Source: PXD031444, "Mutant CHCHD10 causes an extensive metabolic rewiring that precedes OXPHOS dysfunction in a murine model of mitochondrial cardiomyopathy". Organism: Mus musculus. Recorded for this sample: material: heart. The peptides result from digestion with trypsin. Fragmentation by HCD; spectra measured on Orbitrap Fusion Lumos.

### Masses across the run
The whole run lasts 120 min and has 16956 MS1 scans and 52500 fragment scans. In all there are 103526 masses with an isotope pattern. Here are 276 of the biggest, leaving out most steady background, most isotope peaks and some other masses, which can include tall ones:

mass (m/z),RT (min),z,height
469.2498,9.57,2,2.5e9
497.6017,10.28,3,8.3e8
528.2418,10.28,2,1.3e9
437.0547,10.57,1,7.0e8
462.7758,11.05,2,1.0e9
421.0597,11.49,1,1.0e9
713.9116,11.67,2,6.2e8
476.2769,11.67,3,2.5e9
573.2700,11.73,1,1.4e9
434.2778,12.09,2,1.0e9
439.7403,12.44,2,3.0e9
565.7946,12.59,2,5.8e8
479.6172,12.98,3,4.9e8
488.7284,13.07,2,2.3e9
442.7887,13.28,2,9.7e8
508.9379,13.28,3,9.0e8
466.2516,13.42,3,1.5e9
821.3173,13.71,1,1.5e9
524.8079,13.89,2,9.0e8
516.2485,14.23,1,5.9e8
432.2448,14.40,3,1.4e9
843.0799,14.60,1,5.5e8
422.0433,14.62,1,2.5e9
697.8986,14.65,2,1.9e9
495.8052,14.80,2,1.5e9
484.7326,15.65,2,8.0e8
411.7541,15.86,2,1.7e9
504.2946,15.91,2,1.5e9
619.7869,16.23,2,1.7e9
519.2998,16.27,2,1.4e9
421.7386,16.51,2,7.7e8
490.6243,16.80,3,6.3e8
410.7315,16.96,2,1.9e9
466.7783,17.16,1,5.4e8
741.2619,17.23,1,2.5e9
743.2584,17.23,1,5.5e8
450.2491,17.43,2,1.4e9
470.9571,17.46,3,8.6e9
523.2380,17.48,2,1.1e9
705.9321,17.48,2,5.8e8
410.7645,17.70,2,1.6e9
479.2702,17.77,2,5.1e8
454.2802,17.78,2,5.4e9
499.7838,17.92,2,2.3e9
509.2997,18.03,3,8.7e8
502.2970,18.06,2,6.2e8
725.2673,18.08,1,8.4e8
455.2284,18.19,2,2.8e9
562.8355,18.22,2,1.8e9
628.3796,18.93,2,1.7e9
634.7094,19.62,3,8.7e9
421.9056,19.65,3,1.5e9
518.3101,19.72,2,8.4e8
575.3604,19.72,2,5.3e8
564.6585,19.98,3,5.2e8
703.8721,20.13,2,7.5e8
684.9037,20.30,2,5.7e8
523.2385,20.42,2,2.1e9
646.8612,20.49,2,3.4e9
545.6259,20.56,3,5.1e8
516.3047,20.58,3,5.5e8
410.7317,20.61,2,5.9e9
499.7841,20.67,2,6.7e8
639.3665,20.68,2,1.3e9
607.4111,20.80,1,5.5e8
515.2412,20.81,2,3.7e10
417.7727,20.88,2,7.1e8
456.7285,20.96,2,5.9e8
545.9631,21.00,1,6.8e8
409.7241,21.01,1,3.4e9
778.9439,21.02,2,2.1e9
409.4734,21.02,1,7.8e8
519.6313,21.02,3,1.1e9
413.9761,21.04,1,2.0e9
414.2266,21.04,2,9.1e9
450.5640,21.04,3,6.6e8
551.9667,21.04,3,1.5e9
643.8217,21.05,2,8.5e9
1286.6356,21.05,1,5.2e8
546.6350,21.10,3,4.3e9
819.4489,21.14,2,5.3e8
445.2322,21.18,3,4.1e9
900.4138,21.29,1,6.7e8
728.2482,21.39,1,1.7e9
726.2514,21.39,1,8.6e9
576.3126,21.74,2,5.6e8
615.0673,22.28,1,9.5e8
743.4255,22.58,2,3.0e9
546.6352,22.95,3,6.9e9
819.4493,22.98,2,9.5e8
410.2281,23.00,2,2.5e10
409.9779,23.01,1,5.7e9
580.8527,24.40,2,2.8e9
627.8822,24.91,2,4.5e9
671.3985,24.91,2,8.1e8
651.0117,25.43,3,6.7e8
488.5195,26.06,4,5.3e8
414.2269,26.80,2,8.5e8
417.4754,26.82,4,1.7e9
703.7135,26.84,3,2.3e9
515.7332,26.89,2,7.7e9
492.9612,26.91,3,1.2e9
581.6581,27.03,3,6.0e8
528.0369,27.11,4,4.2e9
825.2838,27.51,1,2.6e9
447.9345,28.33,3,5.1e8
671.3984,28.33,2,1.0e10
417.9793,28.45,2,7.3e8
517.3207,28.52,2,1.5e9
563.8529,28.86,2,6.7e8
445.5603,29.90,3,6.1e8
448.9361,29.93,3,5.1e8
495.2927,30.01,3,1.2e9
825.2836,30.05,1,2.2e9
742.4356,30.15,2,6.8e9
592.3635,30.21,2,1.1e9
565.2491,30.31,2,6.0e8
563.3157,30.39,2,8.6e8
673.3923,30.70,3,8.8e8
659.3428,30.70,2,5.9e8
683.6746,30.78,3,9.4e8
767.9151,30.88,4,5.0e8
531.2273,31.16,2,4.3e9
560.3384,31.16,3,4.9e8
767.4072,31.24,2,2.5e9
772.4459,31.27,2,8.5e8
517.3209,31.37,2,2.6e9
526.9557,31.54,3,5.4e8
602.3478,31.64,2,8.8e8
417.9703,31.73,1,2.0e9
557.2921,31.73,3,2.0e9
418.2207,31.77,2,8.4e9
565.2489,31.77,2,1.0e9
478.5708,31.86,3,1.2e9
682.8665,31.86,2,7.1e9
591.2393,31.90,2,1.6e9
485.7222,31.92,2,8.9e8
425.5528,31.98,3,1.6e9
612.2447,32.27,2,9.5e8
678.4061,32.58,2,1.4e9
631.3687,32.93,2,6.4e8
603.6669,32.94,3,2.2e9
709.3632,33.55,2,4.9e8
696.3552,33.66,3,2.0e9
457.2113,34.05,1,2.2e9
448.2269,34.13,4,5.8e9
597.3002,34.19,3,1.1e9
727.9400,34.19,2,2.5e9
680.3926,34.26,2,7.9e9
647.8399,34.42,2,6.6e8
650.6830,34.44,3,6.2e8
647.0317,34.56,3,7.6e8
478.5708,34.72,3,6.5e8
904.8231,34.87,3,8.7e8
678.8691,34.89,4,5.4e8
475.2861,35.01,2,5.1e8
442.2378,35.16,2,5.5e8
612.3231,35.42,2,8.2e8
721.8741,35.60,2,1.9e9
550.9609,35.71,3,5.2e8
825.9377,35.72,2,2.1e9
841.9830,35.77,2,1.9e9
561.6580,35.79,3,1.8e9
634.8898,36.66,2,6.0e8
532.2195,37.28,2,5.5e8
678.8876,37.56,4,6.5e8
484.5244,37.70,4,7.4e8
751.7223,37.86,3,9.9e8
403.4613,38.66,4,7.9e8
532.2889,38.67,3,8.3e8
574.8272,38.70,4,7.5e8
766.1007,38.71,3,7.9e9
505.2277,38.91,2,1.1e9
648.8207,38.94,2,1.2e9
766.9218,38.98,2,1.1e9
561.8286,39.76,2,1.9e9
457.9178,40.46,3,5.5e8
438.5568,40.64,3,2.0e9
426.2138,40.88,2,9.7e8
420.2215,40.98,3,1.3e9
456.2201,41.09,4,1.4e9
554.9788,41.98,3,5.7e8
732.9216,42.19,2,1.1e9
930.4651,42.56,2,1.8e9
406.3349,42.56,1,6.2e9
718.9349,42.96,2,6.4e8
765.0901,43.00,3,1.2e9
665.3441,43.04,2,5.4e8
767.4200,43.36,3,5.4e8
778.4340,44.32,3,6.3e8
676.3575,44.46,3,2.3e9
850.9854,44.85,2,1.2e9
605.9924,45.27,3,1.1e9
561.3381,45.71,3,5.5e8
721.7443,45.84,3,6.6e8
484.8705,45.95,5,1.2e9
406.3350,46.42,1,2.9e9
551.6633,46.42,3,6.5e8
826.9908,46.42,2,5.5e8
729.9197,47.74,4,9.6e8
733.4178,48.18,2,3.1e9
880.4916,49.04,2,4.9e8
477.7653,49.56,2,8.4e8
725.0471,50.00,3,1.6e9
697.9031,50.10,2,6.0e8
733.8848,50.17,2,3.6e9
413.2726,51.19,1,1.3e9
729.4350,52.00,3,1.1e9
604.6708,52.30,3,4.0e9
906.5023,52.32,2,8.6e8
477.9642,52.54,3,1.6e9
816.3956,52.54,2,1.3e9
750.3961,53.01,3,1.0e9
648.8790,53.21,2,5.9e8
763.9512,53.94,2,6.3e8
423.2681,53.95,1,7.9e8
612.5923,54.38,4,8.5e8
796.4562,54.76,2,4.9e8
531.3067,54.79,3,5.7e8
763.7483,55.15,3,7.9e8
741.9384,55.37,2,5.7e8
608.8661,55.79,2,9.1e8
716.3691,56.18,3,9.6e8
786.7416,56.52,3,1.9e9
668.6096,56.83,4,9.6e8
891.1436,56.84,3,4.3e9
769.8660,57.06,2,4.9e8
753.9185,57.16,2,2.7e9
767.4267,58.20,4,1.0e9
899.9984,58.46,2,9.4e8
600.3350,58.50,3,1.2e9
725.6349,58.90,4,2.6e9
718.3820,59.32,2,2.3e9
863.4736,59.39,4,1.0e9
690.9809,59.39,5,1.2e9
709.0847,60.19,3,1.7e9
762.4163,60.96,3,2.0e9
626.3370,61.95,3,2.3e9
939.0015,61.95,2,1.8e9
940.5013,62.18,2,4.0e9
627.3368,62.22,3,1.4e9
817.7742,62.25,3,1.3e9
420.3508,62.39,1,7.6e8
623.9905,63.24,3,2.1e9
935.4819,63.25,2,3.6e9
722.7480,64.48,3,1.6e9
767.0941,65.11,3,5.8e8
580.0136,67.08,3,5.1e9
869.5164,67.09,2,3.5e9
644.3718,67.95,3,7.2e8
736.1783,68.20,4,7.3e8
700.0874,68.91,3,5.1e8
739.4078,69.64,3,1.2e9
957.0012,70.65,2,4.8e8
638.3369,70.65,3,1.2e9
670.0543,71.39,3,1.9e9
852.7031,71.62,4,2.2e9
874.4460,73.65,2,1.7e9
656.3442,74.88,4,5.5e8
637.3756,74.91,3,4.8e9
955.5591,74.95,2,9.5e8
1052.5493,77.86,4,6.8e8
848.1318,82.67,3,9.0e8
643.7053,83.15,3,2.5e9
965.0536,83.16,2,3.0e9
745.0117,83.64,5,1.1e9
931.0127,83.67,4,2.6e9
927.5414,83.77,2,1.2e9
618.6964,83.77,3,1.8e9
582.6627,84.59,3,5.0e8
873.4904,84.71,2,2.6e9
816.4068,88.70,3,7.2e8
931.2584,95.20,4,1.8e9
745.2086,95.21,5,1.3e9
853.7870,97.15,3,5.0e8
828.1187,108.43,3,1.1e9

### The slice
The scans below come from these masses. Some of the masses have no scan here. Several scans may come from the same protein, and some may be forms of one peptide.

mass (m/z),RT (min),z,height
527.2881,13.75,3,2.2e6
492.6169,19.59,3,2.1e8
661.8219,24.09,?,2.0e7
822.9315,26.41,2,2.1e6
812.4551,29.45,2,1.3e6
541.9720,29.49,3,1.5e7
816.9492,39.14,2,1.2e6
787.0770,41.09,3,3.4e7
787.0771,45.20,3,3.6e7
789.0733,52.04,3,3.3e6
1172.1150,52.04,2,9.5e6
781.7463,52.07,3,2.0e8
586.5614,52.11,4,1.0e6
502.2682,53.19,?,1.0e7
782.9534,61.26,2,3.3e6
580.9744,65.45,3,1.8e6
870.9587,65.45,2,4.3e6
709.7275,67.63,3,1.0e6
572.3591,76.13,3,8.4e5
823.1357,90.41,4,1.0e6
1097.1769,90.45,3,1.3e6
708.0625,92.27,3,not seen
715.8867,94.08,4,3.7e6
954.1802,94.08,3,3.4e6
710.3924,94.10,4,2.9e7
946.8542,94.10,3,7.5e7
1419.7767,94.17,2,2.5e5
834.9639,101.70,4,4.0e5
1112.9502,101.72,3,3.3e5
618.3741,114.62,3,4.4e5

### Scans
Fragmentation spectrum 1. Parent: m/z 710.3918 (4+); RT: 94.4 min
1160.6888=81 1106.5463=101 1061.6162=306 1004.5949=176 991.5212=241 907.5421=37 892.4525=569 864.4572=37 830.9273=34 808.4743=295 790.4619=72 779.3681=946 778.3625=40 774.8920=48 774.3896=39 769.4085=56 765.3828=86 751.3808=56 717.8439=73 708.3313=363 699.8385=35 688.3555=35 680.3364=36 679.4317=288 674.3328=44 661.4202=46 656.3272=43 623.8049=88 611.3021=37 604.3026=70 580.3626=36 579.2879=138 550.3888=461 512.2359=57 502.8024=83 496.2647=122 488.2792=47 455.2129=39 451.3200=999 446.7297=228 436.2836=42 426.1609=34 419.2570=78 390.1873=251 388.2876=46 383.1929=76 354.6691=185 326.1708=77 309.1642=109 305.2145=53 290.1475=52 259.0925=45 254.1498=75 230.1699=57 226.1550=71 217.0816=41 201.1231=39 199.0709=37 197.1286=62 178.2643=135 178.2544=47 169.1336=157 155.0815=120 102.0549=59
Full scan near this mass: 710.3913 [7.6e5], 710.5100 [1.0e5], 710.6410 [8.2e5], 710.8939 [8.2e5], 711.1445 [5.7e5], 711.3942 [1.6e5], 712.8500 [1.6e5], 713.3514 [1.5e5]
Peak identities:
451.3200 y1
550.3888 y2
679.4317 y3
808.4743 y4
907.5421 y5
1004.5949 y6
502.8024 y6 2+
1061.6162 y7
1160.6888 y8
419.2570 b2
579.2879 b3
708.3313 b4
779.3681 b5
892.4525 b6
991.5212 b7
1106.5463 b8
661.4202 y3-H2O
790.4619 y4-H2O
680.3364 a4
864.4572 a6
155.0815 int. GP
169.1336 int. PV-CO
197.1286 int. PV
199.0709 int. DT-H2O
201.1231 int. SL
217.0816 int. DT
254.1498 int. VGP
259.0925 int. EE
326.1708 int. PVE
383.1929 int. GPVE
455.2129 int. PVEE
102.0549 E immonium
305.2145 cleaved tag
Putative peptide: (tmtpro)-GGC(cam)EAIVDTGTSLLVGPVEEVK(tmtpro)
Confidence: confident

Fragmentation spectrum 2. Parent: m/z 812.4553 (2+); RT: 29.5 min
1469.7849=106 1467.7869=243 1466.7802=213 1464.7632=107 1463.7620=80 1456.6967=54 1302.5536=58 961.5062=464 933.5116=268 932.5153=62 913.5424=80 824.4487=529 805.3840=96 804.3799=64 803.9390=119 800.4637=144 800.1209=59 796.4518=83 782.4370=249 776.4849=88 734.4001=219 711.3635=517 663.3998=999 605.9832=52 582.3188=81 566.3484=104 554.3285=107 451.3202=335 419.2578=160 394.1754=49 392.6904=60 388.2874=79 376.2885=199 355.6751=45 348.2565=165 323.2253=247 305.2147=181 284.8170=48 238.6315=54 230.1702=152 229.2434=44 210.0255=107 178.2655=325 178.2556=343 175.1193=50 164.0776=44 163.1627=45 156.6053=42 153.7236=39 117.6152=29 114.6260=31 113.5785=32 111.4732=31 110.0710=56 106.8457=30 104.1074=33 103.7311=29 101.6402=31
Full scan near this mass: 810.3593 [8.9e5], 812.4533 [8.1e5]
Peak identities:
451.3202 y1
566.3484 y2
663.3998 y3
800.4637 y4
913.5424 y5
419.2578 b1
582.3188 b2
711.3635 b3
824.4487 b4
961.5062 b5
554.3285 a2
796.4518 a4
933.5116 a5
803.9390 p-NH3 2+
110.0710 H immonium
305.2147 cleaved tag
Putative peptide: (tmtpro)-NYELHPDK(tmtpro)
Confidence: confident

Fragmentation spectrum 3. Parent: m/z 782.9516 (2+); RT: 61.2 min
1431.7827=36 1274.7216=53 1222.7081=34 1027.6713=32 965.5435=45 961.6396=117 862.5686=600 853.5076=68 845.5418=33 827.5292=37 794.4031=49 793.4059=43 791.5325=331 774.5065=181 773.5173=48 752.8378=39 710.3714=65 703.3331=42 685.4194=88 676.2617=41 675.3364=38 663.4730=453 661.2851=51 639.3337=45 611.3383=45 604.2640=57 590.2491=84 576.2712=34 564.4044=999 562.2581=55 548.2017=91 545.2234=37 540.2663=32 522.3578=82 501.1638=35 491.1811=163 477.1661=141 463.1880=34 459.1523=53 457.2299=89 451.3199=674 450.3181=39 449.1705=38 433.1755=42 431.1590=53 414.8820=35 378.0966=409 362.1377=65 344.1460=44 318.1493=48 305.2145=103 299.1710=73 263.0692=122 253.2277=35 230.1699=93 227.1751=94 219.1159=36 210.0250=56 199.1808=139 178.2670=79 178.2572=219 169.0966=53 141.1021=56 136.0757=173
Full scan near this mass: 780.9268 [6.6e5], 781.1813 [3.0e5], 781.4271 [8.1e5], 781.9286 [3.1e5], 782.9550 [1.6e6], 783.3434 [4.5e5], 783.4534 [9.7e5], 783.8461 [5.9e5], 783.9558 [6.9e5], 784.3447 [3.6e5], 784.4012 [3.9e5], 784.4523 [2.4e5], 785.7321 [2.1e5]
Peak identities:
451.3199 y1
564.4044 y2
663.4730 y3
791.5325 y4
862.5686 y5
961.6396 y6
227.1751 b2
457.2299 b4
604.2640 b5
703.3331 b6
773.5173 y4-H2O
774.5065 y4-NH3
845.5418 y5-NH3
1274.7216 y9-CH4SO
540.2663 b5-CH4SO
639.3337 b6-CH4SO
710.3714 b7-CH4SO
199.1808 a2
576.2712 a5
675.3364 a6
263.0692 int. DM(ox)
299.1710 int. VAQ
318.1493 int. M(ox)VA
344.1460 int. IDD
362.1377 int. DM(ox)V
378.0966 int. DDM(ox)
433.1755 int. DM(ox)VA
477.1661 int. DDM(ox)V
491.1811 int. IDDM(ox)
305.2145 cleaved tag
Putative peptide: LIDDM(ox)VAQVLK(tmtpro)
Confidence: confident

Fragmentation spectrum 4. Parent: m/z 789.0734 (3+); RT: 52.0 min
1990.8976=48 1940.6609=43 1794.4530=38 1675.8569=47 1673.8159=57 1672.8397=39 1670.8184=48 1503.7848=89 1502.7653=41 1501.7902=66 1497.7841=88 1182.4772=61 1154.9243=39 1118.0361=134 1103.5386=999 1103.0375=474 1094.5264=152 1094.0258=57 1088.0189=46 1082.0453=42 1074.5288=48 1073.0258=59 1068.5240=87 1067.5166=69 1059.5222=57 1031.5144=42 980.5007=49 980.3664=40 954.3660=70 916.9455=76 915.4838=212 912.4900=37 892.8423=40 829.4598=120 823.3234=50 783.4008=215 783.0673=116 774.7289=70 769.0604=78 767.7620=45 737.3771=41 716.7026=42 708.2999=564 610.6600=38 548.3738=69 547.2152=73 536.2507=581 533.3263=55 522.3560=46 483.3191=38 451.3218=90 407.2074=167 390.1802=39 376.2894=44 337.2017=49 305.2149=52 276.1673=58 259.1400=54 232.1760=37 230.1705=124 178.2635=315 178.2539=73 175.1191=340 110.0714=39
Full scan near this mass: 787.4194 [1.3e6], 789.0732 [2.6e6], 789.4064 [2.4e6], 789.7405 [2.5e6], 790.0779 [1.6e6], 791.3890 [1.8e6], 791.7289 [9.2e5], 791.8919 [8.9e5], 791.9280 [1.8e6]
Peak identities:
175.1191 y1
276.1673 y2
407.2074 y3
536.2507 y4
708.2999 y6
823.3234 y7
954.3660 y8
916.9455 y13 2+
533.3263 b2
483.3191 b3 2+
829.4598 b9 2+
915.4838 b11 2+
259.1400 y2-NH3
390.1802 y3-NH3
376.2894 a1
783.0673 p-H2O 3+
783.4008 p-NH3 3+
305.2149 cleaved tag
Putative peptide: (tmtpro)-VEK(tmtpro)PVVEMDGDEMTR with a sodium ion in place of a proton (+21.982 Da); the site is not settled
Confidence: probable

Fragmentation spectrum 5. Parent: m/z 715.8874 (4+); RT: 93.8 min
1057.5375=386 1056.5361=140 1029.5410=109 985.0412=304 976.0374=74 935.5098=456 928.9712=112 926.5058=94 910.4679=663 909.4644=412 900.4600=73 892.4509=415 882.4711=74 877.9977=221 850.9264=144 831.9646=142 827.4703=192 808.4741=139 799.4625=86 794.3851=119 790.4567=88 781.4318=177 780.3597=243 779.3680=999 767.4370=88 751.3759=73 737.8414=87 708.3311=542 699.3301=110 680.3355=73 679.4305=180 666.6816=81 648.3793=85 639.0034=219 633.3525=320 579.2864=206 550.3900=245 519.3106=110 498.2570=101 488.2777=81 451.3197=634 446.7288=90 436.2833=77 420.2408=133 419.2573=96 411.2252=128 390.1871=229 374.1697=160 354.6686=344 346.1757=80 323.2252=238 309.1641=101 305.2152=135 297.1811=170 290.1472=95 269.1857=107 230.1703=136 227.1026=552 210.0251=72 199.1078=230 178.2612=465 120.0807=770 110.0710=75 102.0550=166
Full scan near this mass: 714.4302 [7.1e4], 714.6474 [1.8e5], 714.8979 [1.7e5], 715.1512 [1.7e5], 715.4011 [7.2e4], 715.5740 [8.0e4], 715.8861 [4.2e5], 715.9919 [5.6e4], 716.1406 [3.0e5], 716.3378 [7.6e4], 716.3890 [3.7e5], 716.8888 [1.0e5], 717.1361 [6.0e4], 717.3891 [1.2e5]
Relative to scan 1, this peptide measures about 21.98 Da heavier. The peaks in common include that scan's b2, b3, b4, b5, b6, y1, y2 and y3.
Peak identities:
451.3197 y1
550.3900 y2
679.4305 y3
648.3793 y9 2+
827.4703 y13 2+
877.9977 y14 2+
935.5098 y15 2+
985.0412 y16 2+
419.2573 b2
579.2864 b3
708.3311 b4
779.3680 b5
892.4509 b6
926.5058 y15-H2O 2+
976.0374 y16-H2O 2+
680.3355 a4
751.3759 a5
102.0550 E immonium
305.2152 cleaved tag
Putative peptide: (tmtpro)-GGC(cam)EAIVDTGTSLLVGPVEEVK(tmtpro), carrying a sodium ion in place of a proton (+21.982 Da) at an undetermined site
Confidence: probable

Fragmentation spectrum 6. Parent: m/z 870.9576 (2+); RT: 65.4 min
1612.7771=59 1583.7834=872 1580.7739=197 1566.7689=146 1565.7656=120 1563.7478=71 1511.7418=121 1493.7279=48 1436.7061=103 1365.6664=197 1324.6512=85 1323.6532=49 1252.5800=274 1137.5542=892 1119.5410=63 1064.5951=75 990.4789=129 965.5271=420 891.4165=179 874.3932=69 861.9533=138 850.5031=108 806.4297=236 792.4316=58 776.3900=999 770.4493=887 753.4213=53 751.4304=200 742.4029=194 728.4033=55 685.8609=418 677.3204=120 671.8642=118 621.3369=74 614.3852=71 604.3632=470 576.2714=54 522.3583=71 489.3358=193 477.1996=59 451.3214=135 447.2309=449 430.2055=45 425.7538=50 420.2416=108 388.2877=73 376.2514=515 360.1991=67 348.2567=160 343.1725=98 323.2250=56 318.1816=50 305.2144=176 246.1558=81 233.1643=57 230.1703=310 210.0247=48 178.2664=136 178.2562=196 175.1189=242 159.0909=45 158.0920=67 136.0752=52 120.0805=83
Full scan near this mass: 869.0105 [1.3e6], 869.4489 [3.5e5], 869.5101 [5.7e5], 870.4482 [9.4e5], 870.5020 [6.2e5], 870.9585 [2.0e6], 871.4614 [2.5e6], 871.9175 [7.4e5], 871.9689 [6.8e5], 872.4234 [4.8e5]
Peak identities:
175.1189 y1
246.1558 y2
360.1991 y3
447.2309 y4
576.2714 y5
677.3204 y6
776.3900 y7
891.4165 y8
990.4789 y9
1137.5542 y10
1252.5800 y11
1365.6664 y12
376.2514 b1
489.3358 b2
604.3632 b3
751.4304 b4
850.5031 b5
965.5271 b6
1064.5951 b7
158.0920 y1-NH3
343.1725 y3-NH3
430.2055 y4-NH3
874.3932 y8-NH3
1119.5410 y10-H2O
348.2567 a1
861.9533 p-H2O 2+
477.1996 int. DFVD
120.0805 F immonium
305.2144 cleaved tag
Putative peptide: (tmtpro)-AIDFVDVTESNAR
Confidence: confident

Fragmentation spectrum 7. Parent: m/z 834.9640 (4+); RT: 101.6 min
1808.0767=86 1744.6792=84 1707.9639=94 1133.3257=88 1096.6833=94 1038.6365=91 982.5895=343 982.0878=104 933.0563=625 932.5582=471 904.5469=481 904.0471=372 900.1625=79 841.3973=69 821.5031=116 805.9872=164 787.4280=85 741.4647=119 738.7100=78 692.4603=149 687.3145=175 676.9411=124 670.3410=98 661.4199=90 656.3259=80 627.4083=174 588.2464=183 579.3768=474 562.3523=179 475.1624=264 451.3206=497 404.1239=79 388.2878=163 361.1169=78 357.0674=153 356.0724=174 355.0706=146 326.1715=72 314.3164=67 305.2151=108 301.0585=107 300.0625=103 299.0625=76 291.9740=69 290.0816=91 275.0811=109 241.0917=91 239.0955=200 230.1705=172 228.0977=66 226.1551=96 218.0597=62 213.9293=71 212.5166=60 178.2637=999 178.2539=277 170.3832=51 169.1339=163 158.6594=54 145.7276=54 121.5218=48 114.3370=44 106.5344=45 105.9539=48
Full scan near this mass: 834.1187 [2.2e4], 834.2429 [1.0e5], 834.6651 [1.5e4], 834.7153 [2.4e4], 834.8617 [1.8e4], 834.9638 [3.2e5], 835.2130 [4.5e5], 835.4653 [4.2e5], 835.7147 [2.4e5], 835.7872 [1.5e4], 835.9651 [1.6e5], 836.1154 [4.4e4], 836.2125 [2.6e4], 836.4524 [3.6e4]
Peak identities:
451.3206 y1
579.3768 y2
692.4603 y3
821.5031 y4
627.4083 y5 2+
676.9411 y6 2+
741.4647 y7 2+
805.9872 y8 2+
904.0471 y10 2+
932.5582 y11 2+
982.0878 y12 2+
1038.6365 y13 2+
275.0811 b3
404.1239 b4
475.1624 b5
588.2464 b6
687.3145 b7
562.3523 y2-NH3
326.1715 int. PVE
361.1169 int. C(cam)EA
661.4199 int. EVK(tmtpro)
305.2151 cleaved tag
904.5469 y10 2+ isotope
933.0563 y11 2+ isotope
Putative peptide: GGC(cam)EAIVDTGTSLLVGPVEEVK(tmtpro)ELQK(tmtpro)
Confidence: confident

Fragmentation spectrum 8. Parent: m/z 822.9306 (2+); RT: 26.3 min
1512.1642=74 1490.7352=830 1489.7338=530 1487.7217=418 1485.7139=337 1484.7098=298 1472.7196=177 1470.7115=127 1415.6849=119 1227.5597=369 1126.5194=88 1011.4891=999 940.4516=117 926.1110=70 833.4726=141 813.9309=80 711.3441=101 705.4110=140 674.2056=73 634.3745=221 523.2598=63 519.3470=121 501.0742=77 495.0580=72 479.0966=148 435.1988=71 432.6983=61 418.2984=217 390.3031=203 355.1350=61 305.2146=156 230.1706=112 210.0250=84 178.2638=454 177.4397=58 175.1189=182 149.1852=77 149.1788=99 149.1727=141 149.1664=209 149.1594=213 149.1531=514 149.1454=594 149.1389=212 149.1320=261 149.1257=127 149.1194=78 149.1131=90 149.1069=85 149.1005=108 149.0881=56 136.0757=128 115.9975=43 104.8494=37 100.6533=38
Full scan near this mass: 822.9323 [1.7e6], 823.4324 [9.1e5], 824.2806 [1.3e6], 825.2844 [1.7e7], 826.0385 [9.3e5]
Peak identities:
175.1189 y1
435.1988 y3
1126.5194 y9
1227.5597 y10
418.2984 b1
519.3470 b2
390.3031 a1
813.9309 p-H2O 2+
305.2146 cleaved tag
Putative peptide: (tmtpro)-LTGMRFEAMER
Confidence: possible

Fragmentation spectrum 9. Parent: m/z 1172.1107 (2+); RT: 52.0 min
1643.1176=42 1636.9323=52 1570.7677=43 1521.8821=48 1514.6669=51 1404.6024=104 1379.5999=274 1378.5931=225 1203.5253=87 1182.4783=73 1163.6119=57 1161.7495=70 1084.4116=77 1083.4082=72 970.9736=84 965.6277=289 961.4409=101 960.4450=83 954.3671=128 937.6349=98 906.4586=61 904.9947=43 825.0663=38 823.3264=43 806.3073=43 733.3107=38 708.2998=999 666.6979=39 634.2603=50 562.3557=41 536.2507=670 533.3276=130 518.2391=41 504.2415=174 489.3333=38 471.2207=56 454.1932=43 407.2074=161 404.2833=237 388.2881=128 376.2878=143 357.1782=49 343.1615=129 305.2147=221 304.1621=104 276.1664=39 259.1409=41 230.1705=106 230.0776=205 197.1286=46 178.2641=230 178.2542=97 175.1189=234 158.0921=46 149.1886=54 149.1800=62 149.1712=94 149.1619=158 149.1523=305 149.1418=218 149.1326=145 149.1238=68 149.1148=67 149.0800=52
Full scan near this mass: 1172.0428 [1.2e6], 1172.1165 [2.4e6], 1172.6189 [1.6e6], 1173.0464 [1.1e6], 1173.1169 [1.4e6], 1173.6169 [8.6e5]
Relative to scan 4, the neutral mass is about 21.99 Da lighter. The peaks in common include that scan's b2, y1, y2, y3, y4, y6, y7 and y8.
Peak identities:
175.1189 y1
276.1664 y2
407.2074 y3
536.2507 y4
708.2998 y6
823.3264 y7
954.3671 y8
1083.4082 y9
1182.4783 y10
1378.5931 y12
404.2833 b1
533.3276 b2
965.6277 b3
1161.7495 b5
158.0921 y1-NH3
259.1409 y2-NH3
518.2391 y4-H2O
806.3073 y7-NH3
376.2878 a1
937.6349 a3
197.1286 int. PV
562.3557 int. EK(tmtpro)
305.2147 cleaved tag
1084.4116 y9 isotope
1379.5999 y12 isotope
Putative peptide: (tmtpro)-VEK(tmtpro)PVVEMDGDEMTR
Confidence: confident

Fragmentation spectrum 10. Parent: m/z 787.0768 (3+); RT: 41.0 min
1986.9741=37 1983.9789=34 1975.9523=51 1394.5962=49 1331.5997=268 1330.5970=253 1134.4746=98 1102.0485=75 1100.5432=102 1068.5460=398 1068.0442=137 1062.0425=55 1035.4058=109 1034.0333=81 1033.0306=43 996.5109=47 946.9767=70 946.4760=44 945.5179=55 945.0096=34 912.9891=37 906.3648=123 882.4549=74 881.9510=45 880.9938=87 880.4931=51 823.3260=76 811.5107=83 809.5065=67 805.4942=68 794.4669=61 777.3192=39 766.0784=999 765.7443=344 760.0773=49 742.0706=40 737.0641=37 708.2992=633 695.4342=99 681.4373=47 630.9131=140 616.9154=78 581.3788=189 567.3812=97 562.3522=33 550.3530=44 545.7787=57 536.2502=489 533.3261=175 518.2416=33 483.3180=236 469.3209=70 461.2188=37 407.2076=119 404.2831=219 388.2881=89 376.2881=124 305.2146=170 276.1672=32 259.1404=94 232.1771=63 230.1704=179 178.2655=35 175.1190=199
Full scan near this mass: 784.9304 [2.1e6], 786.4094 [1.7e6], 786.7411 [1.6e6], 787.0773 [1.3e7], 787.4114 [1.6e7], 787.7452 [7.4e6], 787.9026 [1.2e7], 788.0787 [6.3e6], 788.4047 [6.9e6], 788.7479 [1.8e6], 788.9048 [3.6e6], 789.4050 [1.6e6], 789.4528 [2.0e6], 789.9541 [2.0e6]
Relative to scan 9, the neutral mass is about 16.00 Da heavier. The peaks in common include scan 9's b1, b2, y1, y2, y3, y4, y6 and y7. Moved by the same mass: scan 9's y12 to 1394.5962.
Peak identities:
175.1190 y1
276.1672 y2
407.2076 y3
536.2502 y4
708.2992 y6
823.3260 y7
1394.5962 y12
404.2831 b1
533.3261 b2
483.3180 b3 2+
581.3788 b5 2+
630.9131 b6 2+
695.4342 b7 2+
259.1404 y2-NH3
518.2416 y4-H2O
906.3648 y8-CH4SO
1035.4058 y9-CH4SO
1134.4746 y10-CH4SO
1330.5970 y12-CH4SO
376.2881 a1
765.7443 p-CH4SO 3+
305.2146 cleaved tag
1331.5997 y12-CH4SO isotope
Putative peptide: (tmtpro)-VEK(tmtpro)PVVEM(ox)DGDEMTR
Confidence: confident

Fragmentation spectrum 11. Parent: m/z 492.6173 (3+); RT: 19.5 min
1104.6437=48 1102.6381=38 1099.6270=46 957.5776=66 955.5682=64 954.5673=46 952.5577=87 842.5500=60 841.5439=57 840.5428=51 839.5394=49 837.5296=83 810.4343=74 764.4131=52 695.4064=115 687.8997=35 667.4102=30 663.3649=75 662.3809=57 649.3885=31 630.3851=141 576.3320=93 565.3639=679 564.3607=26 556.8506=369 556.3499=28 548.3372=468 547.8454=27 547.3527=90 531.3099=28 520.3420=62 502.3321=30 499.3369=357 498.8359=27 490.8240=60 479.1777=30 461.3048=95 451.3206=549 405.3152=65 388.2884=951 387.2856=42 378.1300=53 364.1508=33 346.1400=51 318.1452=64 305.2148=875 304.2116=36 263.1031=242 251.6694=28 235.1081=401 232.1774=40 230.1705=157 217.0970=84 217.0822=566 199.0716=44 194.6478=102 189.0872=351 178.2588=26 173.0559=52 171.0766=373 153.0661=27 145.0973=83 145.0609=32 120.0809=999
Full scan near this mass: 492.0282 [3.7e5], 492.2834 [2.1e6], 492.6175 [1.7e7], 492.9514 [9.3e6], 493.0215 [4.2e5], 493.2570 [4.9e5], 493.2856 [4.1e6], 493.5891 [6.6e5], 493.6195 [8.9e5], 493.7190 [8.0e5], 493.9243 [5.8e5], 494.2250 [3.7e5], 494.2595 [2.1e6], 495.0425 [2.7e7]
Peak identities:
451.3206 y1
565.3639 y2
499.3369 y3 2+
556.8506 y4 2+
630.3851 y5 2+
687.8997 y6 2+
217.0822 b2
364.1508 b3
479.1777 b4
547.3527 y2-H2O
548.3372 y2-NH3
490.8240 y3-NH3 2+
547.8454 y4-H2O 2+
199.0716 b2-H2O
346.1400 b3-H2O
189.0872 a2
235.1081 int. DF-CO
263.1031 int. DF
378.1300 int. DFD
662.3809 int. DK(tmtpro)N
695.4064 int. FDK(tmtpro)
810.4343 int. DFDK(tmtpro)
120.0809 F immonium
305.2148 cleaved tag
Putative peptide: TDFDK(tmtpro)NK(tmtpro)
Confidence: confident

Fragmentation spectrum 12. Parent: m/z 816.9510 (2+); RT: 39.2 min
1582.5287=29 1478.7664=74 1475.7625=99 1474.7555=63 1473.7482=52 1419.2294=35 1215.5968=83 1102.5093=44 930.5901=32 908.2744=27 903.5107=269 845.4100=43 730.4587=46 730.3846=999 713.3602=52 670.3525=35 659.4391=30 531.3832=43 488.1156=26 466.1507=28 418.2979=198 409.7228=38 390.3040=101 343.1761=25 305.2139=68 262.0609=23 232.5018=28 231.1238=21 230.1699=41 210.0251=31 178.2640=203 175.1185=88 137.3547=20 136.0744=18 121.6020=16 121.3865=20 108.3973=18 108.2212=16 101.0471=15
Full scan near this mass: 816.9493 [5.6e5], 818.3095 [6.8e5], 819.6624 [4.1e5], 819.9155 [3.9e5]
Peak identities:
175.1185 y1
730.3846 y7
845.4100 y8
1102.5093 y10
1215.5968 y11
418.2979 b1
531.3832 b2
659.4391 b3
903.5107 b5
713.3602 y7-NH3
390.3040 a1
305.2139 cleaved tag
Putative peptide: (tmtpro)-ILQEDPTNTAAR
Confidence: confident

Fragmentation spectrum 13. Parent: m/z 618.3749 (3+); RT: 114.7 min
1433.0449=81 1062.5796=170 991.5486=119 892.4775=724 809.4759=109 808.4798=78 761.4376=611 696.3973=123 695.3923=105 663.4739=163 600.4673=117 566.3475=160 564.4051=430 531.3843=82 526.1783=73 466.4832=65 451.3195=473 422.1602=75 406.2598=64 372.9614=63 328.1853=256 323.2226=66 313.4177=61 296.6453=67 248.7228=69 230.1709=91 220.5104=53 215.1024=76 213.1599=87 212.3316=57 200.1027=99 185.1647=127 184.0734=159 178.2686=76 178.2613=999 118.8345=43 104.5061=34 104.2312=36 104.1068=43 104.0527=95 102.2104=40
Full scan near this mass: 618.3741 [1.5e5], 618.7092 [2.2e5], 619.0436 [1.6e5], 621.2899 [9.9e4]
Relative to scan 3, this peptide measures about 288.21 Da heavier. Shared peaks include that scan's y1, y2 and y3. Shifted by that mass: that scan's b5 to 892.4775, b6 to 991.5486.
Peak identities:
451.3195 y1
564.4051 y2
663.4739 y3
531.3843 b2
761.4376 b4
892.4775 b5
991.5486 b6
1062.5796 b7
185.1647 int. VL-CO
200.1027 int. AQ
213.1599 int. VL
104.0527 M immonium
Putative peptide: (tmtpro)-LIDDMVAQVLK(tmtpro)
Confidence: confident

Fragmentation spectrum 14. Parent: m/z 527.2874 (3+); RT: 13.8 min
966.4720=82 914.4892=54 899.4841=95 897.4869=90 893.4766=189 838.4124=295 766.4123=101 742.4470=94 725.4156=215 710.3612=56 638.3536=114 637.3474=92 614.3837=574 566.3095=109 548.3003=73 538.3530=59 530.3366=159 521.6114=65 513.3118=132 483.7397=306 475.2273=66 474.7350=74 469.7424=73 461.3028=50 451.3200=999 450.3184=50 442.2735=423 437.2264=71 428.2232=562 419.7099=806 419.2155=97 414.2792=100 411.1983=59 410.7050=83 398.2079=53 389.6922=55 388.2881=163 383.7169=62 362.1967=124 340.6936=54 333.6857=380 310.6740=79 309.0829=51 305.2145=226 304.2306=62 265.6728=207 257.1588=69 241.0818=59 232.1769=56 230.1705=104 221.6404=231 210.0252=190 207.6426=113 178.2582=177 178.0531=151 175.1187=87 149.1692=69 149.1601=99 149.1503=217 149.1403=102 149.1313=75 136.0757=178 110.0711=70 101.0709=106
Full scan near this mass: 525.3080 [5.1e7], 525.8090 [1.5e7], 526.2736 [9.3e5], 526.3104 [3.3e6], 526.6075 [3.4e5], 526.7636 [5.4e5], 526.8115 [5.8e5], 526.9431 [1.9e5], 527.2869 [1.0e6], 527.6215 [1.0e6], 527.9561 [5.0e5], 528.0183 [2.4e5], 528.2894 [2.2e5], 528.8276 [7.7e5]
Peak identities:
451.3200 y1
614.3837 y2
742.4470 y3
914.4892 y5
442.2735 b1
221.6404 b1 2+
513.3118 b2
257.1588 b2 2+
333.6857 b3 2+
362.1967 b4 2+
838.4124 b5
419.7099 b5 2+
966.4720 b6
483.7397 b6 2+
725.4156 y3-NH3
410.7050 b5-H2O 2+
474.7350 b6-H2O 2+
475.2273 b6-NH3 2+
414.2792 a1
521.6114 p-NH3 3+
101.0709 Q immonium
110.0711 H immonium
136.0757 Y immonium
305.2145 cleaved tag
Putative peptide: (tmtpro)-HAH(ox)GDQYK(tmtpro)
Confidence: probable

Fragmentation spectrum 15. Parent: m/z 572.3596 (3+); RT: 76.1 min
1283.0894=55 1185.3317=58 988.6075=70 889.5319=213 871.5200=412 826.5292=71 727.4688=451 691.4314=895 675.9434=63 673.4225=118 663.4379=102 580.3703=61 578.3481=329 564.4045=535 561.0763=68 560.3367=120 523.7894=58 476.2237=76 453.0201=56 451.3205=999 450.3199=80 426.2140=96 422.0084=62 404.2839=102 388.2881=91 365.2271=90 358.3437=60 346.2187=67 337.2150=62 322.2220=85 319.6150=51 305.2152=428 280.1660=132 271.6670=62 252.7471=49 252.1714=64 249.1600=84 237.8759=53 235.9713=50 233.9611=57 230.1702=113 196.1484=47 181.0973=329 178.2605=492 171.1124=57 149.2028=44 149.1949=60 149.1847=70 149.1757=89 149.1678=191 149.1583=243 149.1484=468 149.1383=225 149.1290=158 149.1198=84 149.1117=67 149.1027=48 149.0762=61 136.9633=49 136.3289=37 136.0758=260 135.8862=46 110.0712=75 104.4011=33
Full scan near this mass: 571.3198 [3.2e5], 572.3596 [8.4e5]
Peak identities:
451.3205 y1
564.4045 y2
727.4688 y3
826.5292 y4
404.2839 b1
578.3481 b3
691.4314 b4
889.5319 b6
988.6075 b7
560.3367 b3-H2O
673.4225 b4-H2O
871.5200 b6-H2O
663.4379 a4
136.0758 Y immonium
305.2152 cleaved tag
Putative peptide: (tmtpro)-VSSLPTVYLK(tmtpro)
Confidence: confident

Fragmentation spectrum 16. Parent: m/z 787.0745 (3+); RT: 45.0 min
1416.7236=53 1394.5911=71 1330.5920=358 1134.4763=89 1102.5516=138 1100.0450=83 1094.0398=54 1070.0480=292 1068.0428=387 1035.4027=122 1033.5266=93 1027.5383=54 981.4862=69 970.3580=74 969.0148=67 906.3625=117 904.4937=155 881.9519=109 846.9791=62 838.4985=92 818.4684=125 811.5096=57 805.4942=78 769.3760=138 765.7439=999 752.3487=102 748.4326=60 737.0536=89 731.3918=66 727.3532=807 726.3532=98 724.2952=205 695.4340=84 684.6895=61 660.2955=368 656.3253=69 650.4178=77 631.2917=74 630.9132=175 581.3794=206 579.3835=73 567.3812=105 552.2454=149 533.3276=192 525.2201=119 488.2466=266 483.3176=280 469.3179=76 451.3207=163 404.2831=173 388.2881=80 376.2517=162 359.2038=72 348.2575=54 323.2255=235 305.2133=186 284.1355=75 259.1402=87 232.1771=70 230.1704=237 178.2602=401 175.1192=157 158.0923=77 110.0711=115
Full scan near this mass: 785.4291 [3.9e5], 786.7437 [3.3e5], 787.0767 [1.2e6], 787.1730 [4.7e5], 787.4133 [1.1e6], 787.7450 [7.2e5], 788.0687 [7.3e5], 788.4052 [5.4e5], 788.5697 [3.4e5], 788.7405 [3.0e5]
The same precursor as scan 10, but 4 min later. A modification may sit on another residue here, which would move the fragments between the two sites. Recurring here: that scan's b1, b2, b3 2+, b5 2+, b6 2+, b7 2+, y1 and y12.
Peak identities:
175.1192 y1
552.2454 y4
724.2952 y6
970.3580 y8
1394.5911 y12
404.2831 b1
533.3276 b2
483.3176 b3 2+
581.3794 b5 2+
630.9132 b6 2+
695.4340 b7 2+
818.4684 b9 2+
846.9791 b10 2+
904.4937 b11 2+
969.0148 b12 2+
158.0923 y1-NH3
259.1402 y2-NH3
359.2038 y3-CH4SO
488.2466 y4-CH4SO
660.2955 y6-CH4SO
906.3625 y8-CH4SO
1035.4027 y9-CH4SO
1134.4763 y10-CH4SO
1330.5920 y12-CH4SO
1033.5266 b13-H2O 2+
765.7439 p-CH4SO 3+
305.2133 cleaved tag
Putative peptide: (tmtpro)-VEK(tmtpro)PVVEMDGDEM(ox)TR
Confidence: confident

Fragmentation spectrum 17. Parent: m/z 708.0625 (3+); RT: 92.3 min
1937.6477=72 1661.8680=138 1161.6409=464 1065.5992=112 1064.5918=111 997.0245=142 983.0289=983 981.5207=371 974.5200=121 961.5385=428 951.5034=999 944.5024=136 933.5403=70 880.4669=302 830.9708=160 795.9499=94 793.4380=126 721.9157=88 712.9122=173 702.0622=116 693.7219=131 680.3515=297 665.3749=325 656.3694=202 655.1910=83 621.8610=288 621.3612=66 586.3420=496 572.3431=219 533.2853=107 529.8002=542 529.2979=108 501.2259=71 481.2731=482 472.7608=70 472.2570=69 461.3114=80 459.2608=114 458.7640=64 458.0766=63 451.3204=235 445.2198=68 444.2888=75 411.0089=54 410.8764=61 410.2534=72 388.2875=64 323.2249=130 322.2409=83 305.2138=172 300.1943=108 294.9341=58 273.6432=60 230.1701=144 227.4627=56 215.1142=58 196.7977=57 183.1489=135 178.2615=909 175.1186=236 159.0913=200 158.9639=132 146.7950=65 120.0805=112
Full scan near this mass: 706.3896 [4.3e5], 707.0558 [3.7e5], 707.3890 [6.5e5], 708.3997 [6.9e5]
Peak identities:
175.1186 y1
533.2853 y4
680.3515 y5
793.4380 y6
880.4669 y7
951.5034 y8
1064.5918 y9
1161.6409 y10
1661.8680 y15
461.3114 b1
961.5385 b6
481.2731 b6 2+
529.8002 b7 2+
586.3420 b8 2+
621.8610 b9 2+
665.3749 b10 2+
721.9157 b11 2+
830.9708 b13 2+
445.2198 y3-NH3
944.5024 b6-NH3
472.7608 b6-NH3 2+
656.3694 b10-H2O 2+
712.9122 b11-H2O 2+
933.5403 a6
702.0622 p-H2O 3+
120.0805 F immonium
159.0913 W immonium
305.2138 cleaved tag
1065.5992 y9 isotope
Putative peptide: (tmtpro)-RPTSTNPIASIFAWTR
Confidence: confident

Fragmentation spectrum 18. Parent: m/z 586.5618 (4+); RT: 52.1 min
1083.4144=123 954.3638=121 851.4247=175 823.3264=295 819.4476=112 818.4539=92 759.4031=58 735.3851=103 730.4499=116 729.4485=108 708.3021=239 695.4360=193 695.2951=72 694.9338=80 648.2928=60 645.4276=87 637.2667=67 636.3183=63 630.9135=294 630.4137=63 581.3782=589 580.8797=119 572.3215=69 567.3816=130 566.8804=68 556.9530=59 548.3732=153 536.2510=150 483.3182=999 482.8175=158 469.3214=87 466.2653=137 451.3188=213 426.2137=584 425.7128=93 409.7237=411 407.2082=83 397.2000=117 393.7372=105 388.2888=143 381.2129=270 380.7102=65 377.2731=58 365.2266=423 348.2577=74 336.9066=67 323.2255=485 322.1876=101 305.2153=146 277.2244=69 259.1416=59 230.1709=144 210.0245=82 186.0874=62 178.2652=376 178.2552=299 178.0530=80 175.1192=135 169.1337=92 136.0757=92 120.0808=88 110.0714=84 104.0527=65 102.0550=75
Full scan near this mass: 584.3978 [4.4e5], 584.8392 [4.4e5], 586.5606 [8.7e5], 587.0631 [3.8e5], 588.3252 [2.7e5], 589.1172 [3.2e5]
The same neutral mass as scan 9, at another charge and at about the same time. Recurring here: that scan's y1, y3, y4, y6, y7, y8 and y9.
Peak identities:
175.1192 y1
407.2082 y3
536.2510 y4
708.3021 y6
823.3264 y7
954.3638 y8
1083.4144 y9
483.3182 b3 2+
581.3782 b5 2+
630.9135 b6 2+
695.4360 b7 2+
259.1416 y2-NH3
102.0550 E immonium
104.0527 M immonium
305.2153 cleaved tag
Putative peptide: (tmtpro)-VEK(tmtpro)PVVEMDGDEMTR
Confidence: confident

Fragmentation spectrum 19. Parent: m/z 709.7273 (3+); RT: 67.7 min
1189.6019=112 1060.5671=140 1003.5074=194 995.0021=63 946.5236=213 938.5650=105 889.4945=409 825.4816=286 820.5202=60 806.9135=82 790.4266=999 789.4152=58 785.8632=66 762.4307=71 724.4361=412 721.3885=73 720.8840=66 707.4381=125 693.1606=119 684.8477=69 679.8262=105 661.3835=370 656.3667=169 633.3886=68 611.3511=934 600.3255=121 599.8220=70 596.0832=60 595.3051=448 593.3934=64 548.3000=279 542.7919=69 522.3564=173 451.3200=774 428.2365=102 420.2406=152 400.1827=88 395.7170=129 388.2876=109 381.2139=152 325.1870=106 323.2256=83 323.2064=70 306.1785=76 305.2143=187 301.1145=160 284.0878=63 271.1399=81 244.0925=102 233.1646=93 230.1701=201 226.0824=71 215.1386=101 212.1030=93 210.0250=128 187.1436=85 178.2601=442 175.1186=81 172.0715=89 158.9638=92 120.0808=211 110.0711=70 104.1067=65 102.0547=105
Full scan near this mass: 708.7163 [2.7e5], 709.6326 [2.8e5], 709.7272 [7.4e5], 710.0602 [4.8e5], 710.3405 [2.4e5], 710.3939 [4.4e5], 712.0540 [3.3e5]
Peak identities:
451.3200 y1
611.3511 y2
306.1785 y2 2+
724.4361 y3
825.4816 y4
938.5650 y5
420.2406 b1
548.3000 b2
661.3835 b3
790.4266 b4
889.4945 b5
946.5236 b6
1060.5671 b7
1189.6019 b8
633.3886 a3
762.4307 a4
172.0715 int. GN
187.1436 int. LT-CO
215.1386 int. LT
226.0824 int. NE-H2O
244.0925 int. NE
271.1399 int. VGN
301.1145 int. GNE
400.1827 int. EVGN
102.0547 E immonium
305.2143 cleaved tag
Putative peptide: (tmtpro)-DQLEVGNELTLC(cam)K(tmtpro)
Confidence: confident

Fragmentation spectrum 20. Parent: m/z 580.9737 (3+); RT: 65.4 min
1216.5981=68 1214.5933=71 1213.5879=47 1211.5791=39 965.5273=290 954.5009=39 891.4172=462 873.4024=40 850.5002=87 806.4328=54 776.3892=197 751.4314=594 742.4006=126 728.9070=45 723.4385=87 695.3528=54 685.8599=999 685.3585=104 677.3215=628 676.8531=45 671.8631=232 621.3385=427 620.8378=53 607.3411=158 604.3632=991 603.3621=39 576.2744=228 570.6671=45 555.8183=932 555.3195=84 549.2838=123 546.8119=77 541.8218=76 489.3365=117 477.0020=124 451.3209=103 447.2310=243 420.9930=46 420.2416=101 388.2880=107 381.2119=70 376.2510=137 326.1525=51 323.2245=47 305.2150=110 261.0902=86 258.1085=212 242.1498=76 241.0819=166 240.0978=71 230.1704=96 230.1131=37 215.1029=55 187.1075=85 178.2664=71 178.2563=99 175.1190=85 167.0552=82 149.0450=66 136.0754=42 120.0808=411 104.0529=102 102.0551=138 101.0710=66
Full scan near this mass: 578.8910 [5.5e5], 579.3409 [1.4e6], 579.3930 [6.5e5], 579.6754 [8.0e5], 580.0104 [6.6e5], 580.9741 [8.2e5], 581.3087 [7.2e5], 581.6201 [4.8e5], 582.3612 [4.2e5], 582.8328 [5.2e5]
Same neutral mass as scan 6, at another charge and at about the same time. Recurring here: scan 6's b5, b6, y1, y4, y5, y6, y7 and y8.
Peak identities:
175.1190 y1
447.2310 y4
576.2744 y5
677.3215 y6
776.3892 y7
891.4172 y8
376.2510 b1
489.3365 b2
604.3632 b3
751.4314 b4
850.5002 b5
965.5273 b6
873.4024 y8-H2O
723.4385 a4
187.1075 int. VD-CO
215.1029 int. VD
102.0551 E immonium
120.0808 F immonium
305.2150 cleaved tag
Putative peptide: (tmtpro)-AIDFVDVTESNAR
Confidence: confident

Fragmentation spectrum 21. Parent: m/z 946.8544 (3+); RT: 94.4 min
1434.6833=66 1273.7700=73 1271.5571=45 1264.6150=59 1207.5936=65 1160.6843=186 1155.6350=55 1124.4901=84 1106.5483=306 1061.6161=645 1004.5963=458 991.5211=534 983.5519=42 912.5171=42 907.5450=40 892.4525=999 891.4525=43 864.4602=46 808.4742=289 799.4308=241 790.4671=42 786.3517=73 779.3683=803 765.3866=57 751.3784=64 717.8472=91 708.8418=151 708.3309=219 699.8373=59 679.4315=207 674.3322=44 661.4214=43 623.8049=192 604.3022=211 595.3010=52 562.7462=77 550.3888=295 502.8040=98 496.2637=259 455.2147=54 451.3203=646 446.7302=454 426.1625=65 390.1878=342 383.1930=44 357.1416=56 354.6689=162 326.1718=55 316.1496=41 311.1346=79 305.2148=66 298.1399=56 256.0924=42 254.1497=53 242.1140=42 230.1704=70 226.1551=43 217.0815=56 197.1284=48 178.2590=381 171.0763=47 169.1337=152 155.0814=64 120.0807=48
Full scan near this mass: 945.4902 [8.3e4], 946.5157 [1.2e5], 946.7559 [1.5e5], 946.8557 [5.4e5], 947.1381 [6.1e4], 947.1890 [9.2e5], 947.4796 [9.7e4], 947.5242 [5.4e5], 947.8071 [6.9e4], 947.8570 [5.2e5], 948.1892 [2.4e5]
Same neutral mass as scan 1, at another charge and at about the same time. The peaks in common include that scan's y2, y3, y4, y5, y6, y6 2+, y7 and y8.
Peak identities:
451.3203 y1
550.3888 y2
679.4315 y3
808.4742 y4
907.5450 y5
1004.5963 y6
502.8040 y6 2+
1061.6161 y7
1160.6843 y8
1273.7700 y9
708.3309 b4
779.3683 b5
892.4525 b6
991.5211 b7
1106.5483 b8
1207.5936 b9
1264.6150 b10
661.4214 y3-H2O
790.4671 y4-H2O
1434.6833 b12-H2O
751.3784 a5
864.4602 a6
155.0814 int. GP
169.1337 int. PV-CO
197.1284 int. PV
217.0815 int. DT
254.1497 int. VGP
298.1399 int. VDT-H2O
316.1496 int. VDT
326.1718 int. PVE
383.1930 int. GPVE
455.2147 int. PVEE
305.2148 cleaved tag
Putative peptide: (tmtpro)-GGC(cam)EAIVDTGTSLLVGPVEEVK(tmtpro)
Confidence: confident

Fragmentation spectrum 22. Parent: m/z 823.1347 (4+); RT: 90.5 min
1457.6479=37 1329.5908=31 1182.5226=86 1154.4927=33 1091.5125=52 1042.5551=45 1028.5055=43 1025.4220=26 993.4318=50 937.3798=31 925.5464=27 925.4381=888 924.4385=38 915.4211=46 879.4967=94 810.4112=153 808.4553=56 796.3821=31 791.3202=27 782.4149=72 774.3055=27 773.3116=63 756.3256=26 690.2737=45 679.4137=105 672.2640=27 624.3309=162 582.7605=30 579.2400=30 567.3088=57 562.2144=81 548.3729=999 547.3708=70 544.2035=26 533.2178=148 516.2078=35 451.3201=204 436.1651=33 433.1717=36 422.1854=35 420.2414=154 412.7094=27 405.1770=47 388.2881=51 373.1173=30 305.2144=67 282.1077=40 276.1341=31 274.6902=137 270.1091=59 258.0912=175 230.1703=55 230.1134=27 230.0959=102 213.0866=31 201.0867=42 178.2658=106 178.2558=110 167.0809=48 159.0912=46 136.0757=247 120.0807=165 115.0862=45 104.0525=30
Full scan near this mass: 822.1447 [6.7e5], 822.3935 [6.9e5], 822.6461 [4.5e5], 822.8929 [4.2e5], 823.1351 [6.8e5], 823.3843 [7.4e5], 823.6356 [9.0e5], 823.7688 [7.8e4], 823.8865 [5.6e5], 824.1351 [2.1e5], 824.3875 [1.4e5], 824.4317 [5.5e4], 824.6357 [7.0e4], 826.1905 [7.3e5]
Peak identities:
451.3201 y1
548.3729 y2
274.6902 y2 2+
679.4137 y3
808.4553 y4
879.4967 y5
1042.5551 y6
420.2414 b1
567.3088 b2
624.3309 b3
810.4112 b4
925.4381 b5
1182.5226 b7
1329.5908 b8
1457.6479 b9
782.4149 a4
201.0867 int. AE
213.0866 int. DP
230.0959 int. PC(cam)-CO
230.1134 int. QT
258.0912 int. PC(cam)
270.1091 int. PDG
276.1341 int. FQ
373.1173 int. DPC(cam)
433.1717 int. PDGY
436.1651 int. C(cam)FQ
533.2178 int. PC(cam)FQ
562.2144 int. PDGYE
690.2737 int. PDGYEQ
104.0525 M immonium
120.0807 F immonium
136.0757 Y immonium
159.0912 W immonium
305.2144 cleaved tag
Putative peptide: (tmtpro)-DFGWDPC(cam)FQPDGYEQTYAEMPK(tmtpro)
Confidence: confident

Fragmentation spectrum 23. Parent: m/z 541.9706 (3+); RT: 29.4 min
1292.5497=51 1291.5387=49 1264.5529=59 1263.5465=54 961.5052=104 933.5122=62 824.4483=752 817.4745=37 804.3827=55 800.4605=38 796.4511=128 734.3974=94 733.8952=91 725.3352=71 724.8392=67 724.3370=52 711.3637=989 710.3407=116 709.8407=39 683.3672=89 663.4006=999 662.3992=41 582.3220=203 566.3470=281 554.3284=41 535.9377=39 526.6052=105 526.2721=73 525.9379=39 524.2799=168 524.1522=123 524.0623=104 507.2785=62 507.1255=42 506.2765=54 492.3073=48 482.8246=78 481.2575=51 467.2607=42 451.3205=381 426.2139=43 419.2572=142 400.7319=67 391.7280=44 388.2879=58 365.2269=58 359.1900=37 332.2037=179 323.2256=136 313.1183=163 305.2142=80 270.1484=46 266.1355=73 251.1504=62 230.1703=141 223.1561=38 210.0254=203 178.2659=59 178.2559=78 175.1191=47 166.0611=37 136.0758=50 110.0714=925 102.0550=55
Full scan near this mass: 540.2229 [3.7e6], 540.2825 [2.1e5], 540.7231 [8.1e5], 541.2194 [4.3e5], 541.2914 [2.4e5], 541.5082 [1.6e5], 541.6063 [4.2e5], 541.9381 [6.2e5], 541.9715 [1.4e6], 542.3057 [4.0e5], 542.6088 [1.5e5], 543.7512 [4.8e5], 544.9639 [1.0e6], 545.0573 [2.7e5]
The same neutral mass as scan 2, in a different charge state and at about the same time. The peaks in common include that scan's b2, b3, b4, b5, y1, y2, y3 and y4.
Peak identities:
451.3205 y1
566.3470 y2
663.4006 y3
332.2037 y3 2+
800.4605 y4
400.7319 y4 2+
419.2572 b1
582.3220 b2
711.3637 b3
824.4483 b4
961.5052 b5
481.2575 b5 2+
391.7280 y4-H2O 2+
554.3284 a2
683.3672 a3
796.4511 a4
933.5122 a5
223.1561 int. LH-CO
251.1504 int. LH
102.0550 E immonium
110.0714 H immonium
136.0758 Y immonium
305.2142 cleaved tag
Putative peptide: (tmtpro)-NYELHPDK(tmtpro)
Confidence: confident

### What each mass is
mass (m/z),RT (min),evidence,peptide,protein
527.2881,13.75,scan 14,(tmtpro)-HAH(ox)GDQYK(tmtpro),Idh2
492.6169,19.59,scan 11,TDFDK(tmtpro)NK(tmtpro),Idh2
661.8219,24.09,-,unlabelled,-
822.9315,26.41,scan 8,(tmtpro)-LTGMRFEAMER (only a guess),"Emc2, if the peptide is right"
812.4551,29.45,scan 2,(tmtpro)-NYELHPDK(tmtpro),Ctsd
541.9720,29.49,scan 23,(tmtpro)-NYELHPDK(tmtpro),Ctsd
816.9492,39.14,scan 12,(tmtpro)-ILQEDPTNTAAR,Emc2
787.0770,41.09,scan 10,(tmtpro)-VEK(tmtpro)PVVEM(ox)DGDEMTR,Idh2
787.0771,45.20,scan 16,(tmtpro)-VEK(tmtpro)PVVEMDGDEM(ox)TR,Idh2
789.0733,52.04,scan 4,"(tmtpro)-VEK(tmtpro)PVVEMDGDEMTR, carrying a sodium ion in place of a proton (+21.982 Da) at an undetermined site",Idh2
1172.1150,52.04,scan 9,(tmtpro)-VEK(tmtpro)PVVEMDGDEMTR,Idh2
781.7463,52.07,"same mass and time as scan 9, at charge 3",(tmtpro)-VEK(tmtpro)PVVEMDGDEMTR,Idh2
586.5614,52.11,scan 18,(tmtpro)-VEK(tmtpro)PVVEMDGDEMTR,Idh2
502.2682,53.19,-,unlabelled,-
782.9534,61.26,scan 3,LIDDM(ox)VAQVLK(tmtpro),Idh2
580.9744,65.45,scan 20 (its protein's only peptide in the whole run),(tmtpro)-AIDFVDVTESNAR,Gatd1 (rests on one peptide)
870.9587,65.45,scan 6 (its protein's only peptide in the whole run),(tmtpro)-AIDFVDVTESNAR,Gatd1 (rests on one peptide)
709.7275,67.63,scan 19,(tmtpro)-DQLEVGNELTLC(cam)K(tmtpro),Ctsd
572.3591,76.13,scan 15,(tmtpro)-VSSLPTVYLK(tmtpro),Ctsd
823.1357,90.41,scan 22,(tmtpro)-DFGWDPC(cam)FQPDGYEQTYAEMPK(tmtpro),Itpa
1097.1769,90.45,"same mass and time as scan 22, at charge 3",(tmtpro)-DFGWDPC(cam)FQPDGYEQTYAEMPK(tmtpro),Itpa
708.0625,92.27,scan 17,(tmtpro)-RPTSTNPIASIFAWTR,Idh2
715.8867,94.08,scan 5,(tmtpro)-GGC(cam)EAIVDTGTSLLVGPVEEVK(tmtpro) with a sodium ion in place of a proton (+21.982 Da); the site is not settled,Ctsd
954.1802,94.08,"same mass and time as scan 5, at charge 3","(tmtpro)-GGC(cam)EAIVDTGTSLLVGPVEEVK(tmtpro), carrying a sodium ion in place of a proton (+21.982 Da) at an undetermined site",Ctsd
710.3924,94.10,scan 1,(tmtpro)-GGC(cam)EAIVDTGTSLLVGPVEEVK(tmtpro),Ctsd
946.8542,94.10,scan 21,(tmtpro)-GGC(cam)EAIVDTGTSLLVGPVEEVK(tmtpro),Ctsd
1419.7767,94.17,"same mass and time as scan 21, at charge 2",(tmtpro)-GGC(cam)EAIVDTGTSLLVGPVEEVK(tmtpro),Ctsd
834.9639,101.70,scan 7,GGC(cam)EAIVDTGTSLLVGPVEEVK(tmtpro)ELQK(tmtpro),Ctsd
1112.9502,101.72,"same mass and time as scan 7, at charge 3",GGC(cam)EAIVDTGTSLLVGPVEEVK(tmtpro)ELQK(tmtpro),Ctsd
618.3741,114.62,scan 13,(tmtpro)-LIDDMVAQVLK(tmtpro),Idh2

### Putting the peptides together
- Scans 1, 2, 5, 7, 15, 19, 21 and 23: 5 peptides of Cathepsin D (Ctsd, P18242). These scans cover residues 273-311, 330-339 and 344-351 of its 410 residues.
- Scans 3, 4, 9, 10, 11, 13, 14, 16, 17 and 18: 5 peptides of Isocitrate dehydrogenase [NADP], mitochondrial (Idh2, P54071). These scans cover residues 46-60, 173-180, 276-282, 289-299 and 362-377 of its 452 residues.